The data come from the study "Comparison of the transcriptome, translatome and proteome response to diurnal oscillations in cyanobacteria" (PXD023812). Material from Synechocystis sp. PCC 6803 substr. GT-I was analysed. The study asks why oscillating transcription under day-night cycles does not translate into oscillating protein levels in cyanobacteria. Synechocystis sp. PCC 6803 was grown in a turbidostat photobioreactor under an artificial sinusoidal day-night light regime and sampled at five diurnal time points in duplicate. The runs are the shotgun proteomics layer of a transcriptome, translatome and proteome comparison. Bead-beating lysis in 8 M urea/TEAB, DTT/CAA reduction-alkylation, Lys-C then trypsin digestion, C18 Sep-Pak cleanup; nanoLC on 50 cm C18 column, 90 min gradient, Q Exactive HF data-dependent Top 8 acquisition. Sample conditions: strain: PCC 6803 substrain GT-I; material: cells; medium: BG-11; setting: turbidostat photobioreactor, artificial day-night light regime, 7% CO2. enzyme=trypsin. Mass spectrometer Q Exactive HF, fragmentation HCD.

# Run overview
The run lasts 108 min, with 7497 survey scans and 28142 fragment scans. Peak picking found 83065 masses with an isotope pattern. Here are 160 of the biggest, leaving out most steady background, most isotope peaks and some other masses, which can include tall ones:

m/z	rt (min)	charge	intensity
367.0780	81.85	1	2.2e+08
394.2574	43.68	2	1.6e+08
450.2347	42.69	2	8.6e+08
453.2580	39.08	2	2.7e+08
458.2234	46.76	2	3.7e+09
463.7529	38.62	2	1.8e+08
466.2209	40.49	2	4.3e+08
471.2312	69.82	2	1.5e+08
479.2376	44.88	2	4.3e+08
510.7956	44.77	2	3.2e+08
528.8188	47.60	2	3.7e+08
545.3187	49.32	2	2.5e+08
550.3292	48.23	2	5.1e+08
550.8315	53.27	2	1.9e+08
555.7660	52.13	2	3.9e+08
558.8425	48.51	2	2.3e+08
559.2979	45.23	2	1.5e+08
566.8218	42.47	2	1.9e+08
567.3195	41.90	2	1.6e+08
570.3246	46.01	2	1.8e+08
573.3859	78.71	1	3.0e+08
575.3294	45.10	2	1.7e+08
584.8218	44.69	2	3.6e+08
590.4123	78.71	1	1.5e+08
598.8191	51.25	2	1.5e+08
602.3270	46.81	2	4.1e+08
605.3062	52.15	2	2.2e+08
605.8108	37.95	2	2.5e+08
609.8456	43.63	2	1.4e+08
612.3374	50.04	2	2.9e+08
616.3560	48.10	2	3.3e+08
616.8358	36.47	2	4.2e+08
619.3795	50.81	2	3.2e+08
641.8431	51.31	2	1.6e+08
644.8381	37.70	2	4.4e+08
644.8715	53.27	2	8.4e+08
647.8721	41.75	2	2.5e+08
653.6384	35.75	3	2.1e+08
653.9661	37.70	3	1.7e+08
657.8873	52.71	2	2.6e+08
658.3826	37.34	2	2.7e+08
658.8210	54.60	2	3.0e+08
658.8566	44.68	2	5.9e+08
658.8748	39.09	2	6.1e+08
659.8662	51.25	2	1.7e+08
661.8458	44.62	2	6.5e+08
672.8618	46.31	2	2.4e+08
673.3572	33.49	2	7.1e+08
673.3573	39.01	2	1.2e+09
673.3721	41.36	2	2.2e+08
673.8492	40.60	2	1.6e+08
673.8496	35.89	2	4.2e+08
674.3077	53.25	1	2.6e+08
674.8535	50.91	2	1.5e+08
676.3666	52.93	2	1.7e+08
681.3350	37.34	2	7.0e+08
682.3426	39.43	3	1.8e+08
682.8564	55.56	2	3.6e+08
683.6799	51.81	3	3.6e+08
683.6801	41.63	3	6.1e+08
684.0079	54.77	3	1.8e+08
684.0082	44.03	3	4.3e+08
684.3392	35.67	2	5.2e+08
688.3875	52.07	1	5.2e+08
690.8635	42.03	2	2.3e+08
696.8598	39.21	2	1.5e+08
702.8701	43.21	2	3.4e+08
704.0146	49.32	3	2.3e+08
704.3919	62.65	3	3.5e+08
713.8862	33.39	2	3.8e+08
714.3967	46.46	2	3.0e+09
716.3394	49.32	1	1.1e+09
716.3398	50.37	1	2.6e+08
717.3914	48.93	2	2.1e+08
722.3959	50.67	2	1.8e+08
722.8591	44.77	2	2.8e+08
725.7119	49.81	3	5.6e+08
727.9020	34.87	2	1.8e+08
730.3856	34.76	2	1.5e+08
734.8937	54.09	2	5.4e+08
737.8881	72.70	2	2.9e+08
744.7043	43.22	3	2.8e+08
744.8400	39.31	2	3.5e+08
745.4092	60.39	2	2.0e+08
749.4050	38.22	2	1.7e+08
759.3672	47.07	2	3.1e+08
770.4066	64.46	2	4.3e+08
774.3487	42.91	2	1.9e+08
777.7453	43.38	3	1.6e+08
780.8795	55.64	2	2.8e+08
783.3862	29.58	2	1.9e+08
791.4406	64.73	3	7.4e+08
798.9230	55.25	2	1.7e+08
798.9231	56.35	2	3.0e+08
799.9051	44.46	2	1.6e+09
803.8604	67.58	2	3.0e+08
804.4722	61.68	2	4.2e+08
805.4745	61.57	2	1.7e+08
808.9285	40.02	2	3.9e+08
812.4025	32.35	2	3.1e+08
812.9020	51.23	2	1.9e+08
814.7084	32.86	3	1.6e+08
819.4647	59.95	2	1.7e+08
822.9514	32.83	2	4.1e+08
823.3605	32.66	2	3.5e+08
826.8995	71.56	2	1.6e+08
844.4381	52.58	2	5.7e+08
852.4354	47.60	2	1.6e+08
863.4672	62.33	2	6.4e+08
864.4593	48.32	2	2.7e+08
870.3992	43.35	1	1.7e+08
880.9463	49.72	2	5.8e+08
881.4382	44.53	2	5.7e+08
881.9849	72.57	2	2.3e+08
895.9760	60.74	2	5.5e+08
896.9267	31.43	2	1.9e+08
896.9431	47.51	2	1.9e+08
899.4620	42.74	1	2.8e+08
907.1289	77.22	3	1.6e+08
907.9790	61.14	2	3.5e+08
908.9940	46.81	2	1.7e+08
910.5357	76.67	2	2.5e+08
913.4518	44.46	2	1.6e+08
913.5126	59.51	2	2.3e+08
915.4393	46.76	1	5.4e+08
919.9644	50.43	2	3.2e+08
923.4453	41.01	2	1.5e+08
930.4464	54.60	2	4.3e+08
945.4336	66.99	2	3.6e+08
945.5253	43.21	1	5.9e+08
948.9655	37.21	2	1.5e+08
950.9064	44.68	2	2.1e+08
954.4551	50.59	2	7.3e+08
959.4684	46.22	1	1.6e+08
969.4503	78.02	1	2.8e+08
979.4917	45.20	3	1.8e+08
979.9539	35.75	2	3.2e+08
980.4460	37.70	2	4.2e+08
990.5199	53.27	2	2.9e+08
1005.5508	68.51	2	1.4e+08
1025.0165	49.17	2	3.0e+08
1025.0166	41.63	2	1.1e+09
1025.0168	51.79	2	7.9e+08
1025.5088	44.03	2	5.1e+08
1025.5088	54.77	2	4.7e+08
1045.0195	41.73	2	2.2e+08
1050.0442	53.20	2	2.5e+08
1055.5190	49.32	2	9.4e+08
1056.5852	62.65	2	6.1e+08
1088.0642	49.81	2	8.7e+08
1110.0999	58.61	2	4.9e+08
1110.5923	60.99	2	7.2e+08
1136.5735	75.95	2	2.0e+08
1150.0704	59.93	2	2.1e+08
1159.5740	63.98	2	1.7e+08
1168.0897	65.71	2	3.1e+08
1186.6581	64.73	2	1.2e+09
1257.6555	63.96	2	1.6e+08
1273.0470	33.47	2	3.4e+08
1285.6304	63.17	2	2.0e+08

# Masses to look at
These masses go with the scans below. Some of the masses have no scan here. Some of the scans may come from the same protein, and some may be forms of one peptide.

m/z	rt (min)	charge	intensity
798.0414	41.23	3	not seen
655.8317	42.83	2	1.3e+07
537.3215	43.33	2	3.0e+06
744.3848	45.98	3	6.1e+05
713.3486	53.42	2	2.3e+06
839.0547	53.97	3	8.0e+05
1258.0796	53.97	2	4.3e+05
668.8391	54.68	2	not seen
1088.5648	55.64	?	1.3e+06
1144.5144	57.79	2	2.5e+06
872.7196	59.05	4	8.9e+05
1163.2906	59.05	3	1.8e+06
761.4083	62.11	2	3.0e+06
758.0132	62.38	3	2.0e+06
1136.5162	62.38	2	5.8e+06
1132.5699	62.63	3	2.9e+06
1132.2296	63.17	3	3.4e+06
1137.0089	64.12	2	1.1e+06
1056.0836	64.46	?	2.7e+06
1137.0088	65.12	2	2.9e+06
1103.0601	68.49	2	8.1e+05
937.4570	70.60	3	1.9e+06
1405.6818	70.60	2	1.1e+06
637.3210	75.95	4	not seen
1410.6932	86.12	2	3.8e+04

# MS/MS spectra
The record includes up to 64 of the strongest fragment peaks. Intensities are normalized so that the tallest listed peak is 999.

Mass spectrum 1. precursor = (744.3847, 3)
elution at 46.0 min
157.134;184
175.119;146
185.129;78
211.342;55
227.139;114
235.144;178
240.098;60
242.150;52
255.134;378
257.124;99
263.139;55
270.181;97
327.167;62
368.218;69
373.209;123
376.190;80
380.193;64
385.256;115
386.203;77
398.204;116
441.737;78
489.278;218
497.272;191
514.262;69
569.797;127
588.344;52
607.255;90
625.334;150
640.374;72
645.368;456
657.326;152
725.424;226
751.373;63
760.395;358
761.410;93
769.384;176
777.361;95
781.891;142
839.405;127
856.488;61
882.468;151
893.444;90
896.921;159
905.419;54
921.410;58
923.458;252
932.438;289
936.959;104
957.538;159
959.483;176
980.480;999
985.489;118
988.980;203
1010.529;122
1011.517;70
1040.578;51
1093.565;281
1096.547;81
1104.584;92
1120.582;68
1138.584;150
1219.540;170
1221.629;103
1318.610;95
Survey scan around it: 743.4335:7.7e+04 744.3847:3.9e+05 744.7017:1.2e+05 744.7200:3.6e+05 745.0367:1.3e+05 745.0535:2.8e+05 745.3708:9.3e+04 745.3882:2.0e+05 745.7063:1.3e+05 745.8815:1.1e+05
Suggested sequence: PAGTAVQSGLQQLGYDGVSQVR
Confidence in the match: 99%
Protein: Phosphoribosylformylglycinamidine synthase subunit PurS (purS, Q55842)
Peak annotations: 175.12 = y1, 242.15 = int LQ, 257.12 = int QQ, 327.17 = b4, 380.19 = b5-H2O, 386.20 = int AVQS, 398.20 = b5, 489.28 = y4, 497.27 = b6, 588.34 = y5, 625.33 = b7, 645.37 = y6, 751.37 = b9-H2O, 760.40 = y7, 769.38 = b9, 882.47 = b10, 923.46 = y8, 980.48 = y9, 1010.53 = b11, 1093.57 = y10, 1120.58 = b12-H2O, 1138.58 = b12, 1221.63 = y11

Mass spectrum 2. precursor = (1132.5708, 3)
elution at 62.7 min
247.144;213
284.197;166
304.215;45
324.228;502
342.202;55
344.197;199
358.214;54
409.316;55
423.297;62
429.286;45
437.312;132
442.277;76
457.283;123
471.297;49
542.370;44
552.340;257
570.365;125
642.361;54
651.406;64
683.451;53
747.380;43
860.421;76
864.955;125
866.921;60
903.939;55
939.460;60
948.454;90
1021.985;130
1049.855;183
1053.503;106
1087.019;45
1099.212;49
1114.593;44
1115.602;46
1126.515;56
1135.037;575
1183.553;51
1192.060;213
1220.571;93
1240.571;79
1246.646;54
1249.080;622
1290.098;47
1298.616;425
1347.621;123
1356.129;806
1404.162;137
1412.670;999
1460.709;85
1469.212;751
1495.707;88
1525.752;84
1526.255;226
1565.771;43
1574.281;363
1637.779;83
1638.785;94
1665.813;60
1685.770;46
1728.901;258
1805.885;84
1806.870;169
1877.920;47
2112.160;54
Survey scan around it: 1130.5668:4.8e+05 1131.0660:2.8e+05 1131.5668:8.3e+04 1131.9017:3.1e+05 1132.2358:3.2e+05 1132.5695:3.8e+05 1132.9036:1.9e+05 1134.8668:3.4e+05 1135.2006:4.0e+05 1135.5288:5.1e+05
Suggested sequence: VFPIILDVNNPEFYNRLETC[Carbamidomethyl]VSNNEQLR via the M+2 peak
Confidence in the match: 99%
Protein: Magnesium-protoporphyrin IX monomethyl ester [oxidative] cyclase 1 (acsF1, P72584)
Peak annotations: 247.14 = b2, 324.23 = int PII, 342.20 = int ILD, 344.20 = b3, 358.21 = int FPI, 429.29 = a4, 437.31 = int PIIL, 457.28 = b4, 471.30 = int FPII, 542.37 = a5, 552.34 = int PIILD, 570.37 = b5, 651.41 = int PIILDV, 683.45 = b6, 860.42 = y7, 866.92 = y14^2, 948.45 = y15^2, 1021.99 = y16^2, 1049.86 = y26^3, 1126.52 = y18-NH3^2, 1135.04 = y18^2, 1183.55 = y19-NH3^2, 1192.06 = y19^2, 1220.57 = y10, 1240.57 = y20-NH3^2, 1249.08 = y20^2, 1290.10 = y21-NH3^2, 1298.62 = y21^2, 1347.62 = y22-NH3^2, 1356.13 = y22^2, 1404.16 = y23-NH3^2, 1412.67 = y23^2, 1460.71 = y24-NH3^2, 1469.21 = y24^2, 1525.75 = y25^2, 1526.26 = y25^2 13C, 1565.77 = y26-NH3^2, 1574.28 = y26^2

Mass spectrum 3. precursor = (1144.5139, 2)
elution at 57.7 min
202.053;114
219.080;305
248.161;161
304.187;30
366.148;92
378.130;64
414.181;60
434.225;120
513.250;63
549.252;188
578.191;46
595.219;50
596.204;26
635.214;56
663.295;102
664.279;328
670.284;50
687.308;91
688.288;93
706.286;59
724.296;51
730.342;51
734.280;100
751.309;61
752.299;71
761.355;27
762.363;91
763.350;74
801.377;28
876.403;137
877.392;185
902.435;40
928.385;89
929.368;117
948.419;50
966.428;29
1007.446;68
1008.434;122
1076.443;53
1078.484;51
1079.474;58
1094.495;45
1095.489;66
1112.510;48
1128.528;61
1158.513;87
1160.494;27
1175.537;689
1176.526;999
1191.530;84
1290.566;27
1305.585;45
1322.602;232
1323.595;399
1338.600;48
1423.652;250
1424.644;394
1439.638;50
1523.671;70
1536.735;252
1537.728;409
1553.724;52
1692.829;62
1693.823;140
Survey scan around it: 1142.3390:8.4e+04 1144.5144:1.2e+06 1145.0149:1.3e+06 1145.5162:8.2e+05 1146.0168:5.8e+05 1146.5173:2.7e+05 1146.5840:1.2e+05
Suggested sequence: AM[Oxidation]FNDGVLTFPAMNVN[Deamidated]DADTK
Confidence in the match: 80%
Lower-ranked matches: AM[Oxidation]FNDGVLTFPAMN[Deamidated]VNDADTK 15%
These differ only in where the modification sits.
Protein: Adenosylhomocysteinase (ahcY, P74008)
Peak annotations (first sequence): 219.08 = b2, 248.16 = y2, 366.15 = b3, 414.18 = int PAMN, 434.23 = y4, 513.25 = int PAMNV, 549.25 = y5, 578.19 = b5-NH3, 595.22 = b5, 635.21 = b6-NH3, 664.28 = y6, 687.31 = b7-CH4SO, 734.28 = b7-NH3, 751.31 = b7, 763.35 = y7, 877.39 = y8, 948.42 = b9-NH3, 1008.43 = y9, 1079.47 = y10, 1094.50 = b10-H2O, 1095.49 = b10-NH3, 1112.51 = b10, 1158.51 = y11-H2O, 1176.53 = y11, 1305.59 = y12-H2O, 1323.60 = y12, 1424.64 = y13, 1537.73 = y14, 1693.82 = y16

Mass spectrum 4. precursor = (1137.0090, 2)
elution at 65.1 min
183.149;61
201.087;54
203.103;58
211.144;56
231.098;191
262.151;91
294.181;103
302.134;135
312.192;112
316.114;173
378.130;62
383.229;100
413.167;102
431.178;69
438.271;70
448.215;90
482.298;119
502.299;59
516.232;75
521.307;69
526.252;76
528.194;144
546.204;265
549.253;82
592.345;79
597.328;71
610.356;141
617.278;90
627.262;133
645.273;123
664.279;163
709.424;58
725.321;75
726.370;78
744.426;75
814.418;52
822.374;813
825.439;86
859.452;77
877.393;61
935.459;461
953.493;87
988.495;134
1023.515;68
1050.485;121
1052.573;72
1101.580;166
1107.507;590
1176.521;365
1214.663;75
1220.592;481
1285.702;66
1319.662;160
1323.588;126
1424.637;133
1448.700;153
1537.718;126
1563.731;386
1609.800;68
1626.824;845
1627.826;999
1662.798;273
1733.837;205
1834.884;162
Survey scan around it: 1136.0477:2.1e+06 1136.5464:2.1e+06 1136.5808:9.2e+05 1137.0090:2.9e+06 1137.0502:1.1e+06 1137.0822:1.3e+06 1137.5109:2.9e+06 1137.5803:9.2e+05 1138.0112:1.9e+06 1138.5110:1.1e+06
Suggested sequence: AMFN[Deamidated]DGVLTFPAMNVN[Deamidated]DADTK
Confidence in the match: 80%
Protein: Adenosylhomocysteinase (ahcY, P74008), if the peptide is right
Peak annotations: 549.25 = y5, 664.28 = y6, 877.39 = y8, 1176.52 = y11, 1323.59 = y12, 1424.64 = y13, 1537.72 = y14

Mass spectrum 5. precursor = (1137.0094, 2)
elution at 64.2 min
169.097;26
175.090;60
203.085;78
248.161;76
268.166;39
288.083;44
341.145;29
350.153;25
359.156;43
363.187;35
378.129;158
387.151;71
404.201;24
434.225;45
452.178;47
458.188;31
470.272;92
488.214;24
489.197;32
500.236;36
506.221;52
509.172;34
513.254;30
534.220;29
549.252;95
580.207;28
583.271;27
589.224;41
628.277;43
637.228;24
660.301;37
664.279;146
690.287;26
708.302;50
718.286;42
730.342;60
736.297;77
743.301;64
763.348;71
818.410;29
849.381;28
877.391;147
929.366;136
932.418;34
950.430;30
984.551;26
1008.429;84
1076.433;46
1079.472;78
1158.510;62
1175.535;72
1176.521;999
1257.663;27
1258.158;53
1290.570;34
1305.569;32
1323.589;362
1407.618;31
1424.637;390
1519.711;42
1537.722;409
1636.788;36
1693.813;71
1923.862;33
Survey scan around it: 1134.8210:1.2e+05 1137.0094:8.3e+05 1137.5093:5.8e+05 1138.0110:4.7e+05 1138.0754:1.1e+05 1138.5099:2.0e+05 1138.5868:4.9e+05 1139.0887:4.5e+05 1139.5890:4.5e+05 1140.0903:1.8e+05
Suggested sequence: AMFN[Deamidated]DGVLTFPAMNVN[Deamidated]DADTK
Confidence in the match: 98%
Protein: Adenosylhomocysteinase (ahcY, P74008)
Peak annotations: 169.10 = int PA, 175.09 = a2, 203.09 = b2, 248.16 = y2, 288.08 = int N[Deamidated]DG, 350.15 = b3, 363.19 = y3, 378.13 = int FN[Deamidated]D, 387.15 = int N[Deamidated]DGV, 434.23 = y4, 509.17 = int MFN[Deamidated]D, 549.25 = y5, 580.21 = b5, 628.28 = int PAMNVN[Deamidated], 637.23 = b6, 664.28 = y6, 708.30 = a7, 718.29 = b7-H2O, 736.30 = b7, 763.35 = y7, 849.38 = b8, 877.39 = y8, 932.42 = b9-H2O, 950.43 = b9, 1008.43 = y9, 1079.47 = y10, 1158.51 = y11-H2O, 1176.52 = y11, 1305.57 = y12-H2O, 1323.59 = y12, 1407.62 = y13-NH3, 1424.64 = y13, 1519.71 = y14-H2O, 1537.72 = y14, 1636.79 = y15, 1693.81 = y16, 1923.86 = y18

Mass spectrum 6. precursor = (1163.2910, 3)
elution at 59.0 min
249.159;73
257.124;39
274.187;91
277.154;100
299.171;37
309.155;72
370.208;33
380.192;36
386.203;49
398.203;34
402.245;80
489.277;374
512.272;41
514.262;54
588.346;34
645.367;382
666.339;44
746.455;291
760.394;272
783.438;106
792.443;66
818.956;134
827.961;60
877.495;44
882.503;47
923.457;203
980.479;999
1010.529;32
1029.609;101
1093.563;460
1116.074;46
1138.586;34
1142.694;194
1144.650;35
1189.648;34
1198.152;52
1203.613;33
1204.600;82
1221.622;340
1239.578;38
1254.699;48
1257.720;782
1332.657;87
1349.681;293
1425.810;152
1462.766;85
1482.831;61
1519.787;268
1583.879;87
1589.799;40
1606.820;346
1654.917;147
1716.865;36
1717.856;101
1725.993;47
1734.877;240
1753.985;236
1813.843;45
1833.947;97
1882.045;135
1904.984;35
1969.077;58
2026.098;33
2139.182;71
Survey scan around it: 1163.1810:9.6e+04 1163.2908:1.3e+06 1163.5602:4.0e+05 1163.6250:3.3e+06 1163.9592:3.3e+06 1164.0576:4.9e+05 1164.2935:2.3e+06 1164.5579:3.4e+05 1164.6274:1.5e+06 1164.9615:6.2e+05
Relative to scan 1, this peptide measures about 1256.72 Da heavier. The peaks in common include scan 1's y4, y5, y6, y7, y8, y9, y10 and y11. Moved by the same mass: scan 1's b4 to 1583.88 (b15 here), b5 to 1654.92 (b16 here), b6 to 1753.99 (b17 here), b7 to 1882.05 (b18 here), b9 to 2026.10 (b20 here).
Suggested sequence: IYVTLRPSVLDPAGTAVQSGLQQLGYDGVSQVR
Confidence in the match: 99%
Protein: Phosphoribosylformylglycinamidine synthase subunit PurS (purS, Q55842)
Peak annotations: 249.16 = a2, 257.12 = int QQ, 274.19 = y2, 277.15 = b2, 299.17 = int AVQ, 370.21 = int LQQ, 386.20 = int AVQS, 398.20 = int PAGTA, 402.25 = y3, 489.28 = y4, 512.27 = int PSVLD, 588.35 = y5, 645.37 = y6, 666.34 = y12-H2O^2, 746.46 = b6, 760.39 = y7, 783.44 = b15-H2O^2, 792.44 = b15^2, 818.96 = b16-H2O^2, 827.96 = b16^2, 877.50 = b17^2, 923.46 = y8, 980.48 = y9, 1029.61 = b9, 1093.56 = y10, 1116.07 = y22^2, 1142.69 = b10, 1189.65 = b23-NH3^2, 1198.15 = b23^2, 1203.61 = y11-H2O, 1204.60 = y11-NH3, 1221.62 = y11, 1254.70 = b24^2, 1257.72 = b11, 1332.66 = y12-NH3, 1349.68 = y12, 1425.81 = b13, 1462.77 = y13, 1482.83 = b14, 1519.79 = y14, 1583.88 = b15, 1589.80 = y15-NH3, 1606.82 = y15, 1654.92 = b16, 1716.87 = y16-H2O, 1717.86 = y16-NH3, 1725.99 = a17, 1734.88 = y16, 1753.99 = b17, 1833.95 = y17, 1882.05 = b18, 1904.98 = y18, 1969.08 = b19, 2026.10 = b20, 2139.18 = b21

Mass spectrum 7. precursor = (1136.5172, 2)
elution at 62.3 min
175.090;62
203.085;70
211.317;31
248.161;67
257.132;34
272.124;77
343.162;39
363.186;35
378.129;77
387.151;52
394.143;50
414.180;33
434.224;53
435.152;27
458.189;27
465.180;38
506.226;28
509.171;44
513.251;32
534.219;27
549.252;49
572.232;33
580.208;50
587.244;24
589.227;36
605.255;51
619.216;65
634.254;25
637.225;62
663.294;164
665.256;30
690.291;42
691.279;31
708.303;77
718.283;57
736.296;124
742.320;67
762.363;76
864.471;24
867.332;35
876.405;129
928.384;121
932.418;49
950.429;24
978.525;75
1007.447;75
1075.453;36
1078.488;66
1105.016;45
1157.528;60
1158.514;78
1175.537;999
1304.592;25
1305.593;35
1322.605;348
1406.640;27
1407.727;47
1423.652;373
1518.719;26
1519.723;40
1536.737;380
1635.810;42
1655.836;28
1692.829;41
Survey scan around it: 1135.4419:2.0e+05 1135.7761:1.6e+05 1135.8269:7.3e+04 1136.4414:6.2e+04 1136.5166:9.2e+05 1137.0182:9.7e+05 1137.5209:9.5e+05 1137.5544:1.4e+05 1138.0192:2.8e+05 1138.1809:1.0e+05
Against scan 5, this peptide measures about 0.98 Da lighter. The peaks in common include that scan's b5, b6, b7, b9, y2, y3, y4 and y5. Shifted by that mass: that scan's y6 to 663.29, y7 to 762.36, y8 to 876.41, y9 to 1007.45, y10 to 1078.49.
Suggested sequence: AMFN[Deamidated]DGVLTFPAMNVNDADTK
Confidence in the match: 95%
Protein: Adenosylhomocysteinase (ahcY, P74008)
Peak annotations: 175.09 = a2, 203.09 = b2, 248.16 = y2, 272.12 = int DGV, 363.19 = y3, 378.13 = int FN[Deamidated]D, 387.15 = int N[Deamidated]DGV, 394.14 = int MFN[Deamidated], 414.18 = int PAMN, 434.22 = y4, 435.15 = int FN[Deamidated]DG, 465.18 = b4, 509.17 = int MFN[Deamidated]D, 513.25 = int PAMNV, 549.25 = y5, 580.21 = b5, 619.22 = b6-H2O, 637.23 = b6, 663.29 = y6, 708.30 = a7, 718.28 = b7-H2O, 736.30 = b7, 762.36 = y7, 876.41 = y8, 932.42 = b9-H2O, 950.43 = b9, 1007.45 = y9, 1078.49 = y10, 1157.53 = y11-H2O, 1158.51 = y11-NH3, 1175.54 = y11, 1304.59 = y12-H2O, 1305.59 = y12-H2O 13C, 1322.61 = y12, 1423.65 = y13, 1518.72 = y14-H2O, 1519.72 = y14-NH3, 1536.74 = y14, 1635.81 = y15, 1692.83 = y16

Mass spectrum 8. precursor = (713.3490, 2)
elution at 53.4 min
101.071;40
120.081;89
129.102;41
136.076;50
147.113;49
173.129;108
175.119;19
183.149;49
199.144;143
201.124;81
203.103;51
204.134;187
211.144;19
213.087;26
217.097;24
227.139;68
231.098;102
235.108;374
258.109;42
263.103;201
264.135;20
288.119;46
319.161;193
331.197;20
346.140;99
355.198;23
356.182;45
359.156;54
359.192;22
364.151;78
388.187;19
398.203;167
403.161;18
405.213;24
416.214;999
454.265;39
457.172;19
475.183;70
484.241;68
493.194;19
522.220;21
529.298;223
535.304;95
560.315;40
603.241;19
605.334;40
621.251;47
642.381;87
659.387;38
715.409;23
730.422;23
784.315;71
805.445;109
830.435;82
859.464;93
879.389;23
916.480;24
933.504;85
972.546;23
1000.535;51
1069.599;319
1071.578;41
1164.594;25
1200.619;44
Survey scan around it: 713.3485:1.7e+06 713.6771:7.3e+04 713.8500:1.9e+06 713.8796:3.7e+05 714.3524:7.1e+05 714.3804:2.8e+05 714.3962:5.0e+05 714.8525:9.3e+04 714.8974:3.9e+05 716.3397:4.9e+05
Suggested sequence: N[Deamidated]FTEQYILPN[Deamidated]GK
Confidence in the match: 99%
Protein: Adenosylhomocysteinase (ahcY, P74008)
Peak annotations: 101.07 = imm Q, 120.08 = imm F, 129.10 = y1-H2O, 136.08 = imm Y, 147.11 = y1, 183.15 = int LP-CO, 203.10 = int TE-CO, 204.13 = y2, 211.14 = int LP, 213.09 = int PN[Deamidated], 231.10 = int TE, 235.11 = a2, 258.11 = int EQ, 263.10 = b2, 319.16 = y3, 346.14 = b3-H2O, 359.16 = int TEQ, 364.15 = b3, 398.20 = y4-H2O, 405.21 = int QYI, 416.21 = y4, 475.18 = b4-H2O, 493.19 = b4, 522.22 = int TEQY, 529.30 = y5, 603.24 = b5-H2O, 621.25 = b5, 642.38 = y6, 784.32 = b6, 805.45 = y7, 879.39 = b7-H2O, 916.48 = y8-NH3, 933.50 = y8

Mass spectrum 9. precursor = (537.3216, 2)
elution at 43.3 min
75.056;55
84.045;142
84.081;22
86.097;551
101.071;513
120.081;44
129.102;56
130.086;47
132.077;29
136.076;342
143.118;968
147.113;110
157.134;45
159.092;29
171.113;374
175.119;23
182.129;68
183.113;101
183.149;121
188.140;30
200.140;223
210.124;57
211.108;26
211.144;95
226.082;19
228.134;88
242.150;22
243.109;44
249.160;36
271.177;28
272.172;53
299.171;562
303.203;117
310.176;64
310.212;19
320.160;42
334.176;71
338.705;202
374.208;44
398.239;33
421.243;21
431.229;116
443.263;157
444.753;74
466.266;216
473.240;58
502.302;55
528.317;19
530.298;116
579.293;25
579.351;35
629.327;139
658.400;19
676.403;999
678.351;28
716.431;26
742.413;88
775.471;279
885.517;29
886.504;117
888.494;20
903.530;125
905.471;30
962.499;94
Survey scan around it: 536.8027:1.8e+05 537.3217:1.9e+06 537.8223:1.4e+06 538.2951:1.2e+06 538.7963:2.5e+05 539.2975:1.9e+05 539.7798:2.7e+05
Suggested sequence: GIQVPIYGVK
Confidence in the match: 99%
Protein: Ycf45 protein (ycf45, P72964)
Peak annotations: 84.05 = imm Q-NH3, 84.08 = imm K-NH3, 86.10 = imm L/I, 101.07 = imm Q, 129.10 = y1-H2O, 130.09 = y1-NH3, 136.08 = imm Y, 143.12 = a2, 147.11 = y1, 171.11 = b2, 183.15 = int PI-CO, 200.14 = int QV-CO, 211.14 = int PI, 228.13 = int QV, 242.15 = int IQ, 271.18 = a3, 299.17 = b3, 303.20 = y3, 310.21 = int VPI, 320.16 = int YGV, 338.71 = y6^2, 374.21 = int PIY, 398.24 = b4, 431.23 = int PIYG, 466.27 = y4, 528.32 = precursor-H2O^2, 530.30 = int PIYGV, 579.35 = y5, 676.40 = y6, 775.47 = y7, 886.50 = y8-NH3, 903.53 = y8
Likely also present: LGYLGVYYK, charge 2, m/z 538.29; its peaks: 310.18 = y2, 334.18 = b3, 473.24 = y3, 629.33 = y5, 742.41 = y6, 905.47 = y7, 962.50 = y8

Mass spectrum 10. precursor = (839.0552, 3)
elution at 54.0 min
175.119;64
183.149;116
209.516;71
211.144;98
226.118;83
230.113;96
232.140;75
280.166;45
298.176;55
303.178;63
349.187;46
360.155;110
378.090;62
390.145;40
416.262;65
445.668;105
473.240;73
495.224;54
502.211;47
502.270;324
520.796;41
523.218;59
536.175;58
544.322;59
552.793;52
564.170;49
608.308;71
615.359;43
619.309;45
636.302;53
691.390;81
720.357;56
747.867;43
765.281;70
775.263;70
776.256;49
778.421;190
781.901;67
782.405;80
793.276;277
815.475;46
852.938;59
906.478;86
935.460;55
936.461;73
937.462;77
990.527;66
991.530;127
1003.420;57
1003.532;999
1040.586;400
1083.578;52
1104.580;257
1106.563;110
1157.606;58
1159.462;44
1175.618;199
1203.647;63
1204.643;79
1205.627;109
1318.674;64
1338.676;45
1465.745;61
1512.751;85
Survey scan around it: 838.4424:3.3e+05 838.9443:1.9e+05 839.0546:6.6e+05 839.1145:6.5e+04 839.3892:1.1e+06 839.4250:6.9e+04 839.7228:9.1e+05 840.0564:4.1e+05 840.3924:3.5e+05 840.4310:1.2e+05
Suggested sequence: TQC[Carbamidomethyl]C[Carbamidomethyl]GWPISSYATPQSFQLAGR
Confidence in the match: 99%
Protein: Heterodisulfide reductase subunit B (hdrB, Q55771)
Peak annotations: 175.12 = y1, 226.12 = int PQ, 230.11 = b2, 232.14 = y2, 280.17 = int PIS-H2O, 298.18 = int PIS, 303.18 = y3, 378.09 = int C[Carbamidomethyl]C[Carbamidomethyl]G, 390.15 = b3, 416.26 = y4, 502.27 = y9^2, 544.32 = y5, 552.79 = y10^2, 564.17 = int C[Carbamidomethyl]C[Carbamidomethyl]GW, 619.31 = int PISSYA, 691.39 = y6, 747.87 = y14-H2O^2, 765.28 = a6, 775.26 = b6-H2O, 776.26 = b6-NH3, 778.42 = y7, 793.28 = b6, 852.94 = y16-H2O^2, 906.48 = y8, 1003.42 = b8, 1003.53 = y9, 1104.58 = y10, 1157.61 = y11-H2O, 1159.46 = b10-H2O, 1175.62 = y11, 1338.68 = y12, 1512.75 = y14
Likely also present: LPFDYPQSLAQQLR, charge 2, m/z 838.44; its peaks: 211.14 = b2, 473.24 = b4, 615.36 = y5, 636.30 = b5, 815.48 = y7, 1040.59 = y9, 1203.65 = y10, 1318.67 = y11, 1465.75 = y12

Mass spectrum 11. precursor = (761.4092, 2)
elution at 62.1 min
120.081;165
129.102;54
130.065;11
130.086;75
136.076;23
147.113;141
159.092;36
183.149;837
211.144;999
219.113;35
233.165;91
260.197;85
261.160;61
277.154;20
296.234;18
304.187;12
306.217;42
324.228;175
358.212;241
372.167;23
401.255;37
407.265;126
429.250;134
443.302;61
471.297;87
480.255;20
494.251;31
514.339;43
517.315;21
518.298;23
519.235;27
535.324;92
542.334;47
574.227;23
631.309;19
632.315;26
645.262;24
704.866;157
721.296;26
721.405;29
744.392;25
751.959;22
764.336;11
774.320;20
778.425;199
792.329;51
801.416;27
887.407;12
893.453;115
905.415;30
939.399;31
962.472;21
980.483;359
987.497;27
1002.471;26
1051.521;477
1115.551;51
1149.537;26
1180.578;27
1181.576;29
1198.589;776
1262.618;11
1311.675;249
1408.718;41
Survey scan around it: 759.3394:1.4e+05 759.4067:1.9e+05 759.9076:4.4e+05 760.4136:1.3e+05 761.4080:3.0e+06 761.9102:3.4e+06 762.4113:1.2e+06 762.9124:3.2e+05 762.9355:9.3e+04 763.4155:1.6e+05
Suggested sequence: LPIFASN[Deamidated]GWQFIK
Confidence in the match: 99%
Protein: Magnesium-protoporphyrin IX monomethyl ester [oxidative] cyclase 1 (acsF1, P72584)
Peak annotations: 120.08 = imm F, 129.10 = y1-H2O, 130.09 = y1-NH3, 147.11 = y1, 159.09 = imm W, 183.15 = a2, 211.14 = b2, 219.11 = int FA, 233.17 = int IF-CO, 260.20 = y2, 261.16 = int IF, 296.23 = a3, 306.22 = b3-H2O, 324.23 = b3, 358.21 = int PIF, 372.17 = int GWQ, 407.27 = y3, 429.25 = int PIFA, 443.30 = a4, 471.30 = b4, 514.34 = a5, 517.32 = y4-H2O, 518.30 = y4-NH3, 519.24 = int GWQF, 535.32 = y4, 542.33 = b5, 631.31 = int PIFASN[Deamidated], 704.87 = y12^2, 721.41 = y5, 744.39 = b7, 778.43 = y6, 801.42 = b8, 893.45 = y7, 962.47 = y8-H2O, 980.48 = y8, 987.50 = b9, 1051.52 = y9, 1115.55 = b10, 1180.58 = y10-H2O, 1181.58 = y10-H2O 13C, 1198.59 = y10, 1262.62 = b11, 1311.68 = y11, 1408.72 = y12

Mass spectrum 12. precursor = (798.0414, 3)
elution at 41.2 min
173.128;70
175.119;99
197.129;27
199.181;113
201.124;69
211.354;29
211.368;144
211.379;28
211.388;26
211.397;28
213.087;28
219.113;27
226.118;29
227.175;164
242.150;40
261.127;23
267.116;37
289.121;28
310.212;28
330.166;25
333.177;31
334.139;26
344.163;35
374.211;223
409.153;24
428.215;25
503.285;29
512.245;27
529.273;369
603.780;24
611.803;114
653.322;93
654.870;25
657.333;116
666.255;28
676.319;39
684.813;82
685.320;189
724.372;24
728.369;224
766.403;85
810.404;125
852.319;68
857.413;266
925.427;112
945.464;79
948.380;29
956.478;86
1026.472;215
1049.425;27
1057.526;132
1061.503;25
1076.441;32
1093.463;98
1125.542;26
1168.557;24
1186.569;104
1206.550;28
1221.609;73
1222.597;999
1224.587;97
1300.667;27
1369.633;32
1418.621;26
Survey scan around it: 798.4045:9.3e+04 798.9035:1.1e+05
Suggested sequence: YMNEQGELQIETVEAQPQER
Confidence in the match: 99%
Protein: Ycf45 protein (ycf45, P72964)
Peak annotations: 175.12 = y1, 267.12 = a2, 330.17 = int ETV, 409.15 = b3, 428.22 = int QGEL, 512.25 = y4-NH3, 529.27 = y4, 657.33 = y5, 666.26 = b5, 728.37 = y6, 852.32 = b7, 857.41 = y7, 948.38 = b8-NH3, 956.48 = y8, 1057.53 = y9, 1076.44 = b9-NH3, 1093.46 = b9, 1168.56 = y10-H2O, 1186.57 = y10, 1206.55 = b10, 1418.62 = b12-H2O

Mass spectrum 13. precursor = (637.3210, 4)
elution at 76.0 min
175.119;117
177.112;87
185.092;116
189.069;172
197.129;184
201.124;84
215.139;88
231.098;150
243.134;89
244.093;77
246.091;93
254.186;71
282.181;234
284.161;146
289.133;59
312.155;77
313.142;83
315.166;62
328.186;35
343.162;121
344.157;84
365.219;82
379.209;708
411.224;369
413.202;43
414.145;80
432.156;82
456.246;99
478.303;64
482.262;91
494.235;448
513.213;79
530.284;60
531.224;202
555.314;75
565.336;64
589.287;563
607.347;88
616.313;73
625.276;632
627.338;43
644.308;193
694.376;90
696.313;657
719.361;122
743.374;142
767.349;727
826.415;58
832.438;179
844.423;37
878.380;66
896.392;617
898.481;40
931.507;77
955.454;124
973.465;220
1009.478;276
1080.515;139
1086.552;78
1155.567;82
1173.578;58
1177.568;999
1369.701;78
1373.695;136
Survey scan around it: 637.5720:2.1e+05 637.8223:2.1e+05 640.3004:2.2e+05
Suggested sequence: GMGADVIVTEISPVPAIEAAMDGFR
Confidence in the match: 99%
Protein: Adenosylhomocysteinase (ahcY, P74008)
Peak annotations: 175.12 = y1, 185.09 = int SP, 189.07 = b2, 197.13 = int PV, 201.12 = int VT, 215.14 = int EI-CO, 231.10 = int TE, 243.13 = int EI, 244.09 = int GAD, 246.09 = b3, 282.18 = int PAI, 284.16 = int SPV, 313.14 = y5^2, 328.19 = int DVI, 343.16 = int GADV, 365.22 = int PVPA, 379.21 = y3, 411.22 = int PAIE, 414.15 = b5-H2O, 432.16 = b5, 478.30 = int PVPAI, 482.26 = int PAIEA, 494.24 = y4, 513.21 = b6-H2O, 531.22 = b6, 589.29 = y11^2, 607.35 = int PVPAIE, 616.31 = a7, 625.28 = y5, 644.31 = b7, 696.31 = y6, 743.37 = b8, 767.35 = y7, 826.42 = b9-H2O, 844.42 = b9, 878.38 = y8-H2O, 896.39 = y8, 955.45 = b10-H2O, 973.47 = b10, 1009.48 = y9, 1080.52 = y10, 1086.55 = b11, 1155.57 = b12-H2O, 1173.58 = b12, 1177.57 = y11, 1369.70 = b14, 1373.70 = y13

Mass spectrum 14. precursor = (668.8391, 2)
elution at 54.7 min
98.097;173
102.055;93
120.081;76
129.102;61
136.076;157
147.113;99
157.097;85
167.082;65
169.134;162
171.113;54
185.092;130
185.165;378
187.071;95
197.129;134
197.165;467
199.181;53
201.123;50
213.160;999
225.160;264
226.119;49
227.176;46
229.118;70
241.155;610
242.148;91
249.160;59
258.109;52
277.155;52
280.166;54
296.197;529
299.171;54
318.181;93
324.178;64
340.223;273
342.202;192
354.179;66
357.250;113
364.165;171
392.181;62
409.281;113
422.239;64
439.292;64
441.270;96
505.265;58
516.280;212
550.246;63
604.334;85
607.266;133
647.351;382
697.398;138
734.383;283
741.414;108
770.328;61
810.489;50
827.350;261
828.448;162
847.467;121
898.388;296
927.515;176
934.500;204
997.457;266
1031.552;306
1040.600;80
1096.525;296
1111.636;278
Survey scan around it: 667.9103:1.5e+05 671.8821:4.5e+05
Suggested sequence: [Delta:H(2)C(2)]-TIVVAGYGWC[Carbamidomethyl]GK
Confidence in the match: 70%
Protein: Adenosylhomocysteinase (ahcY, P74008), if the peptide is right
Peak annotations: 129.10 = y1-H2O, 136.08 = imm Y, 147.11 = y1, 213.16 = a2, 241.16 = b2, 340.22 = b3, 364.17 = y3, 439.29 = b4, 550.25 = y4, 607.27 = y5, 770.33 = y6, 827.35 = y7, 898.39 = y8, 997.46 = y9, 1096.53 = y10

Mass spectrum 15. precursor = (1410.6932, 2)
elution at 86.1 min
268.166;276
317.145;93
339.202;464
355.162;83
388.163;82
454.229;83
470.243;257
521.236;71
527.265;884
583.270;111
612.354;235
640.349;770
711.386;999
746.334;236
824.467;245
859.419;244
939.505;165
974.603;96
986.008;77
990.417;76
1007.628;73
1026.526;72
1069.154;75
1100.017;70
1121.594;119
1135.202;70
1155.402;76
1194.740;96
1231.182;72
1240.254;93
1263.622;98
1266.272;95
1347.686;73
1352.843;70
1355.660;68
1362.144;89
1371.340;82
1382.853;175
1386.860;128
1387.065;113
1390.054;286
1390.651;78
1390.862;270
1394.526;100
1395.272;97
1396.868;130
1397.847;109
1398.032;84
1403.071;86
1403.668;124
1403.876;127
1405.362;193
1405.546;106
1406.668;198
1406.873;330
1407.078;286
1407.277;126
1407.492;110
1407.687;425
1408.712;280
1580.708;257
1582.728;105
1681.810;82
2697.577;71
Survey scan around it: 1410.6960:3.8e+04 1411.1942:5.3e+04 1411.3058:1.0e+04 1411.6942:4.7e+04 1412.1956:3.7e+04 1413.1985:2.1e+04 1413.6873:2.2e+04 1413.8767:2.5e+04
Suggested sequence: [Delta:H(2)C(2)]-LQAMGIAIDSLTPEQVEYINSWASGT
Confidence in the match: 40%
Protein: Adenosylhomocysteinase (ahcY, P74008), if the peptide is right
Peak annotations: 268.17 = b2, 317.15 = y4-H2O, 339.20 = b3, 355.16 = int PEQ, 388.16 = int NSW, 454.23 = int PEQV, 470.24 = b4, 521.24 = y5, 527.27 = b5, 583.27 = int PEQVE, 612.35 = a6, 640.35 = b6, 711.39 = b7, 746.33 = int PEQVEY, 824.47 = b8, 939.51 = b9, 1026.53 = b10, 1121.59 = b11-H2O

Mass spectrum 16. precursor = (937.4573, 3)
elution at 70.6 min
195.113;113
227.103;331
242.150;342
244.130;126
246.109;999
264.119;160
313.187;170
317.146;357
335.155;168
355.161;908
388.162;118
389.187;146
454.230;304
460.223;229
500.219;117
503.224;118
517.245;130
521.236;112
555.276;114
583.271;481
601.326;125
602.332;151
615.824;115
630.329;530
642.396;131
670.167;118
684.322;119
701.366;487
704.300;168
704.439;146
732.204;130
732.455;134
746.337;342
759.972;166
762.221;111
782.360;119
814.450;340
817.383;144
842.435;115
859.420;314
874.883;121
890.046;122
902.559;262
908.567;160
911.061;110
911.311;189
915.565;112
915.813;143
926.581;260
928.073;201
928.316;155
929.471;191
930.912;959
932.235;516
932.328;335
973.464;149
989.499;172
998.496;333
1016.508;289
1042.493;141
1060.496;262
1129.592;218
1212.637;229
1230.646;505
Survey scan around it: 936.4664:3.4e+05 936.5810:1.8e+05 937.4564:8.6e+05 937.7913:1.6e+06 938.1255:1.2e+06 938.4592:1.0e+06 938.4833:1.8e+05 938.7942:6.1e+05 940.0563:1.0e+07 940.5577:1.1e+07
Suggested sequence: LQAM[Oxidation]GIAIDSLTPEQVEYINSWASGT
Confidence in the match: 99%
Protein: Adenosylhomocysteinase (ahcY, P74008)
Peak annotations: 227.10 = int PE, 242.15 = b2, 246.11 = y3-H2O, 264.12 = y3, 313.19 = b3, 317.15 = y4-H2O, 335.16 = y4, 355.16 = int PEQ, 388.16 = int NSW, 389.19 = int AM[Oxidation]GI, 454.23 = int PEQV, 460.22 = b4, 500.22 = b5-NH3, 503.22 = y5-H2O, 517.25 = b5, 521.24 = y5, 583.27 = int PEQVE, 602.33 = a6, 630.33 = b6, 701.37 = b7, 704.30 = y7-H2O, 746.34 = int PEQVEY, 814.45 = b8, 817.38 = y8-H2O, 929.47 = b9, 998.50 = b10-H2O, 1016.51 = b10, 1129.59 = b11, 1212.64 = b12-H2O, 1230.65 = b12

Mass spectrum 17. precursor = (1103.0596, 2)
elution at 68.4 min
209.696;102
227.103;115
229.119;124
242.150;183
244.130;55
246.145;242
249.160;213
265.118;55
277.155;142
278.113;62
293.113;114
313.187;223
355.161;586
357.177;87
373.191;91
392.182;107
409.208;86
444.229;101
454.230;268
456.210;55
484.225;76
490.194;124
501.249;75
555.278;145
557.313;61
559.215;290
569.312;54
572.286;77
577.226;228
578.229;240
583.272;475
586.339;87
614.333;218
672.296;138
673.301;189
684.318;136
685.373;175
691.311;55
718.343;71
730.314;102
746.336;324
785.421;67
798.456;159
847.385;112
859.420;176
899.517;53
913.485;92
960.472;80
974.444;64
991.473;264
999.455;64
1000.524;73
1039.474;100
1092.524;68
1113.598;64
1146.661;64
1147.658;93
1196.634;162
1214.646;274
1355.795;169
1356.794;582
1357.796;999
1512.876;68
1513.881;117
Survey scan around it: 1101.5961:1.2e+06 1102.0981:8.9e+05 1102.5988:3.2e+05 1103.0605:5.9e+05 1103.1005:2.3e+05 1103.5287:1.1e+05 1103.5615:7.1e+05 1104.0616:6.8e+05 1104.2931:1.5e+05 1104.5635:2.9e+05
Suggested sequence: LQAMGIAIDSLTPEQVEYIN
Confidence in the match: 99%
Protein: Adenosylhomocysteinase (ahcY, P74008)
Peak annotations: 229.12 = y2-NH3, 242.15 = b2, 246.15 = y2, 313.19 = b3, 355.16 = int PEQ, 357.18 = int EQV, 373.19 = int AMGI, 392.18 = y3-NH3, 409.21 = y3, 444.23 = b4, 454.23 = int PEQV, 456.21 = int TPEQ, 484.23 = b5-NH3, 501.25 = b5, 583.27 = int PEQVE, 586.34 = a6, 614.33 = b6, 685.37 = b7, 746.34 = int PEQVEY, 798.46 = b8, 913.49 = b9, 974.44 = y8-NH3, 991.47 = y8, 1092.52 = y9, 1113.60 = b11, 1196.63 = b12-H2O, 1214.65 = b12

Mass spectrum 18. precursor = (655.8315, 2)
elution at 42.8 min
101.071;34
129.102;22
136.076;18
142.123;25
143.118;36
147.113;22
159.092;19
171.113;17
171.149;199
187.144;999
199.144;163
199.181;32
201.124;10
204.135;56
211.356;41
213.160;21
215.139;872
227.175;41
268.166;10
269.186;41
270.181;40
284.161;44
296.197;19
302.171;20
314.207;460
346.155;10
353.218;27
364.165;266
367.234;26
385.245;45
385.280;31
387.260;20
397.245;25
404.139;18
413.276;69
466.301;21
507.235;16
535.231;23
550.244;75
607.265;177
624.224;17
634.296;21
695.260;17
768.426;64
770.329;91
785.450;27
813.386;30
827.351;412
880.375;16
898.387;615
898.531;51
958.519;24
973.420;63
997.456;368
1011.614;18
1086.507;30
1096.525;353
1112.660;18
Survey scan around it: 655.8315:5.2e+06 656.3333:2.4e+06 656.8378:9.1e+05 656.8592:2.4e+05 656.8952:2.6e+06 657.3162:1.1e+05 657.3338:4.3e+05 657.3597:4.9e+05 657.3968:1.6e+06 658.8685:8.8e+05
Suggested sequence: TIVVAGYGWC[Carbamidomethyl]GK
Confidence in the match: 99%
Protein: Adenosylhomocysteinase (ahcY, P74008)
Peak annotations: 129.10 = y1-H2O, 136.08 = imm Y, 143.12 = int VA-CO, 147.11 = y1, 159.09 = imm W, 171.11 = int VA, 171.15 = int VV-CO, 187.14 = a2, 199.14 = int VV, 204.14 = y2, 213.16 = int IV, 215.14 = b2, 270.18 = int VVA, 296.20 = b3-H2O, 314.21 = b3, 346.16 = y3-H2O, 364.17 = y3, 385.28 = a4, 404.14 = int GWC[Carbamidomethyl], 413.28 = b4, 466.30 = b5-H2O, 550.24 = y4, 607.27 = y5, 770.33 = y6, 827.35 = y7, 898.39 = y8, 997.46 = y9, 1096.53 = y10

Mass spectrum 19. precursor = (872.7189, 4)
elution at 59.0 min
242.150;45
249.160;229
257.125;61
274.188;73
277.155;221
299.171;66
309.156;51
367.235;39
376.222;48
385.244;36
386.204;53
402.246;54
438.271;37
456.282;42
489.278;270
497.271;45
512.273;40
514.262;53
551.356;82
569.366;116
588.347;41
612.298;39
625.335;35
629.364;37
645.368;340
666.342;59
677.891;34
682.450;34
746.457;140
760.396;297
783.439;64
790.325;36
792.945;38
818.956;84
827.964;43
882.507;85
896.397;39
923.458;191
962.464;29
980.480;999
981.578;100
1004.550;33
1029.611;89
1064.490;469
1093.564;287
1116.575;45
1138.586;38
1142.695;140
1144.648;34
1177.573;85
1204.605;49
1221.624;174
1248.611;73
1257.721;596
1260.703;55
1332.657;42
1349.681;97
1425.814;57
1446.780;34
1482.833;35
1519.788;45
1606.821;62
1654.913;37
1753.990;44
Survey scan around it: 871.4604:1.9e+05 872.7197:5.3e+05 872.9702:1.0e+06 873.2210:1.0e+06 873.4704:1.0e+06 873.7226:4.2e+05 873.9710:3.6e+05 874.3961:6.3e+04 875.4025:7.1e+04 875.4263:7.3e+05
Same neutral mass as scan 6, in a different charge state and at about the same time. Recurring here: scan 6's y7, y8, y9, y10, y11, y12, y14 and y15.
Suggested sequence: IYVTLRPSVLDPAGTAVQSGLQQLGYDGVSQVR
Confidence in the match: 99%
Protein: Phosphoribosylformylglycinamidine synthase subunit PurS (purS, Q55842)
Peak annotations: 242.15 = int LQ, 249.16 = a2, 257.13 = int QQ, 274.19 = y2, 277.16 = b2, 299.17 = int AVQ, 376.22 = b3, 386.20 = int AVQS, 402.25 = y3, 489.28 = y4, 497.27 = int PAGTAV, 512.27 = int PSVLD, 588.35 = y5, 629.36 = b11^2, 645.37 = y6, 666.34 = y12-H2O^2, 677.89 = b12^2, 746.46 = b6, 760.40 = y7, 783.44 = b15-H2O^2, 818.96 = b16-H2O^2, 827.96 = b16^2, 923.46 = y8, 962.46 = y9-H2O, 980.48 = y9, 1029.61 = b9, 1093.56 = y10, 1142.70 = b10, 1204.61 = y11-NH3, 1221.62 = y11, 1257.72 = b11, 1332.66 = y12-NH3, 1349.68 = y12, 1425.81 = b13, 1482.83 = b14, 1519.79 = y14, 1606.82 = y15, 1654.91 = b16, 1753.99 = b17

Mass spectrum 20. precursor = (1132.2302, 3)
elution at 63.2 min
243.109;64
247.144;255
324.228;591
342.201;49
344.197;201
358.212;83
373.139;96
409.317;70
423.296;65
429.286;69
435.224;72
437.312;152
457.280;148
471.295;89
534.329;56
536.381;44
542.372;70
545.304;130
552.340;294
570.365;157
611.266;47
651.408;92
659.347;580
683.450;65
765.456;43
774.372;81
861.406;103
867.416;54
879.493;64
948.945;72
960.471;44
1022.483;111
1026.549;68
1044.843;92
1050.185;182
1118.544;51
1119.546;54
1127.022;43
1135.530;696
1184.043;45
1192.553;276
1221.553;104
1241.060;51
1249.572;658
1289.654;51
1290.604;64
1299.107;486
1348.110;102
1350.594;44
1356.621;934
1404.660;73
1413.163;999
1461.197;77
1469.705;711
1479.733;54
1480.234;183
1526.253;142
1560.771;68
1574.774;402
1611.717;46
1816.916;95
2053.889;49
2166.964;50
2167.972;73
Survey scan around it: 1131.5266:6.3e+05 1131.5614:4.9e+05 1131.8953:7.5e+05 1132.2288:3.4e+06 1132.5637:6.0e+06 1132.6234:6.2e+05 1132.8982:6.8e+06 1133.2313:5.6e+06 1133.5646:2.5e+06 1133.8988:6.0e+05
Suggested sequence: VFPIILDVNNPEFYNRLETC[Carbamidomethyl]VSN[Deamidated]NEQLR
Confidence in the match: 95%
Protein: Magnesium-protoporphyrin IX monomethyl ester [oxidative] cyclase 1 (acsF1, P72584)
Peak annotations: 247.14 = b2, 324.23 = int PII, 342.20 = int ILD, 344.20 = b3, 358.21 = int FPI, 429.29 = a4, 437.31 = int PIIL, 457.28 = b4, 471.30 = int FPII, 542.37 = a5, 545.30 = y4, 552.34 = int PIILD, 570.37 = b5, 651.41 = int PIILDV, 659.35 = y5, 683.45 = b6, 774.37 = y6, 861.41 = y7, 867.42 = y14^2, 948.95 = y15^2, 960.47 = y8, 1022.48 = y16^2, 1050.19 = y26^3, 1127.02 = y18-NH3^2, 1135.53 = y18^2, 1184.04 = y19-NH3^2, 1192.55 = y19^2, 1221.55 = y10, 1241.06 = y20-NH3^2, 1249.57 = y20^2, 1290.60 = y21-NH3^2, 1299.11 = y21^2, 1348.11 = y22-NH3^2, 1350.59 = y11, 1356.62 = y22^2, 1404.66 = y23-NH3^2, 1413.16 = y23^2, 1461.20 = y24-NH3^2, 1469.71 = y24^2, 1526.25 = y25^2, 1574.77 = y26^2

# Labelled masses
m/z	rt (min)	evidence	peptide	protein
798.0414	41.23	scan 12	YMNEQGELQIETVEAQPQER	ycf45
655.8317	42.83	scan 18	TIVVAGYGWC[Carbamidomethyl]GK	ahcY
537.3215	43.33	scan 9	GIQVPIYGVK	ycf45
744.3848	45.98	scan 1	PAGTAVQSGLQQLGYDGVSQVR	purS
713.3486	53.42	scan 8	N[Deamidated]FTEQYILPN[Deamidated]GK	ahcY
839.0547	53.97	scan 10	TQC[Carbamidomethyl]C[Carbamidomethyl]GWPISSYATPQSFQLAGR	hdrB
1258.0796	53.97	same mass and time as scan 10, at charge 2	TQC[Carbamidomethyl]C[Carbamidomethyl]GWPISSYATPQSFQLAGR	hdrB
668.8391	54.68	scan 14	[Delta:H(2)C(2)]-TIVVAGYGWC[Carbamidomethyl]GK (uncertain)	ahcY, if the peptide is right
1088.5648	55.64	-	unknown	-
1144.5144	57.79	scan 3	AM[Oxidation]FNDGVLTFPAMNVN[Deamidated]DADTK (site uncertain)	ahcY
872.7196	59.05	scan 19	IYVTLRPSVLDPAGTAVQSGLQQLGYDGVSQVR	purS
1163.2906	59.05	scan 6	IYVTLRPSVLDPAGTAVQSGLQQLGYDGVSQVR	purS
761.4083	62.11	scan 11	LPIFASN[Deamidated]GWQFIK	acsF1
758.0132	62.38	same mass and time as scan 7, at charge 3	AMFN[Deamidated]DGVLTFPAMNVNDADTK	ahcY
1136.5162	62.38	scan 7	AMFN[Deamidated]DGVLTFPAMNVNDADTK	ahcY
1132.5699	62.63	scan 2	VFPIILDVNNPEFYNRLETC[Carbamidomethyl]VSNNEQLR via the M+2 peak	acsF1
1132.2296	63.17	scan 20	VFPIILDVNNPEFYNRLETC[Carbamidomethyl]VSN[Deamidated]NEQLR	acsF1
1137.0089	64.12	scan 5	AMFN[Deamidated]DGVLTFPAMNVN[Deamidated]DADTK	ahcY
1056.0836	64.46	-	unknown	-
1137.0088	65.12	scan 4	AMFN[Deamidated]DGVLTFPAMNVN[Deamidated]DADTK (uncertain)	ahcY, if the peptide is right
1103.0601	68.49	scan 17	LQAMGIAIDSLTPEQVEYIN	ahcY
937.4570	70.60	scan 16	LQAM[Oxidation]GIAIDSLTPEQVEYINSWASGT	ahcY
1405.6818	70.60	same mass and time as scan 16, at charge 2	LQAM[Oxidation]GIAIDSLTPEQVEYINSWASGT	ahcY
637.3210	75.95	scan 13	GMGADVIVTEISPVPAIEAAMDGFR	ahcY
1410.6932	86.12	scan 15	[Delta:H(2)C(2)]-LQAMGIAIDSLTPEQVEYINSWASGT (only a guess)	ahcY, if the peptide is right

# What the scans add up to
- Scans 1, 6 and 19: 2 peptides of Phosphoribosylformylglycinamidine synthase subunit PurS (purS, Q55842). These scans cover residues 18-50 of its 100 residues.
- Scans 2, 11 and 20: 2 peptides of Magnesium-protoporphyrin IX monomethyl ester [oxidative] cyclase 1 (acsF1, P72584). These scans cover residues 285-312 and 329-341 of its 358 residues.
- Scans 3, 5, 7, 8, 13, 16, 17 and 18: 6 peptides of Adenosylhomocysteinase (ahcY, P74008). These scans cover residues 167-187, 216-227, 235-259, 324-335 and 400-425 of its 425 residues. Scans 4, 14 and 15 may belong here too.
- Scans 9 and 12: 2 peptides of Ycf45 protein (ycf45, P72964). These scans cover residues 328-347 and 479-488 of its 589 residues.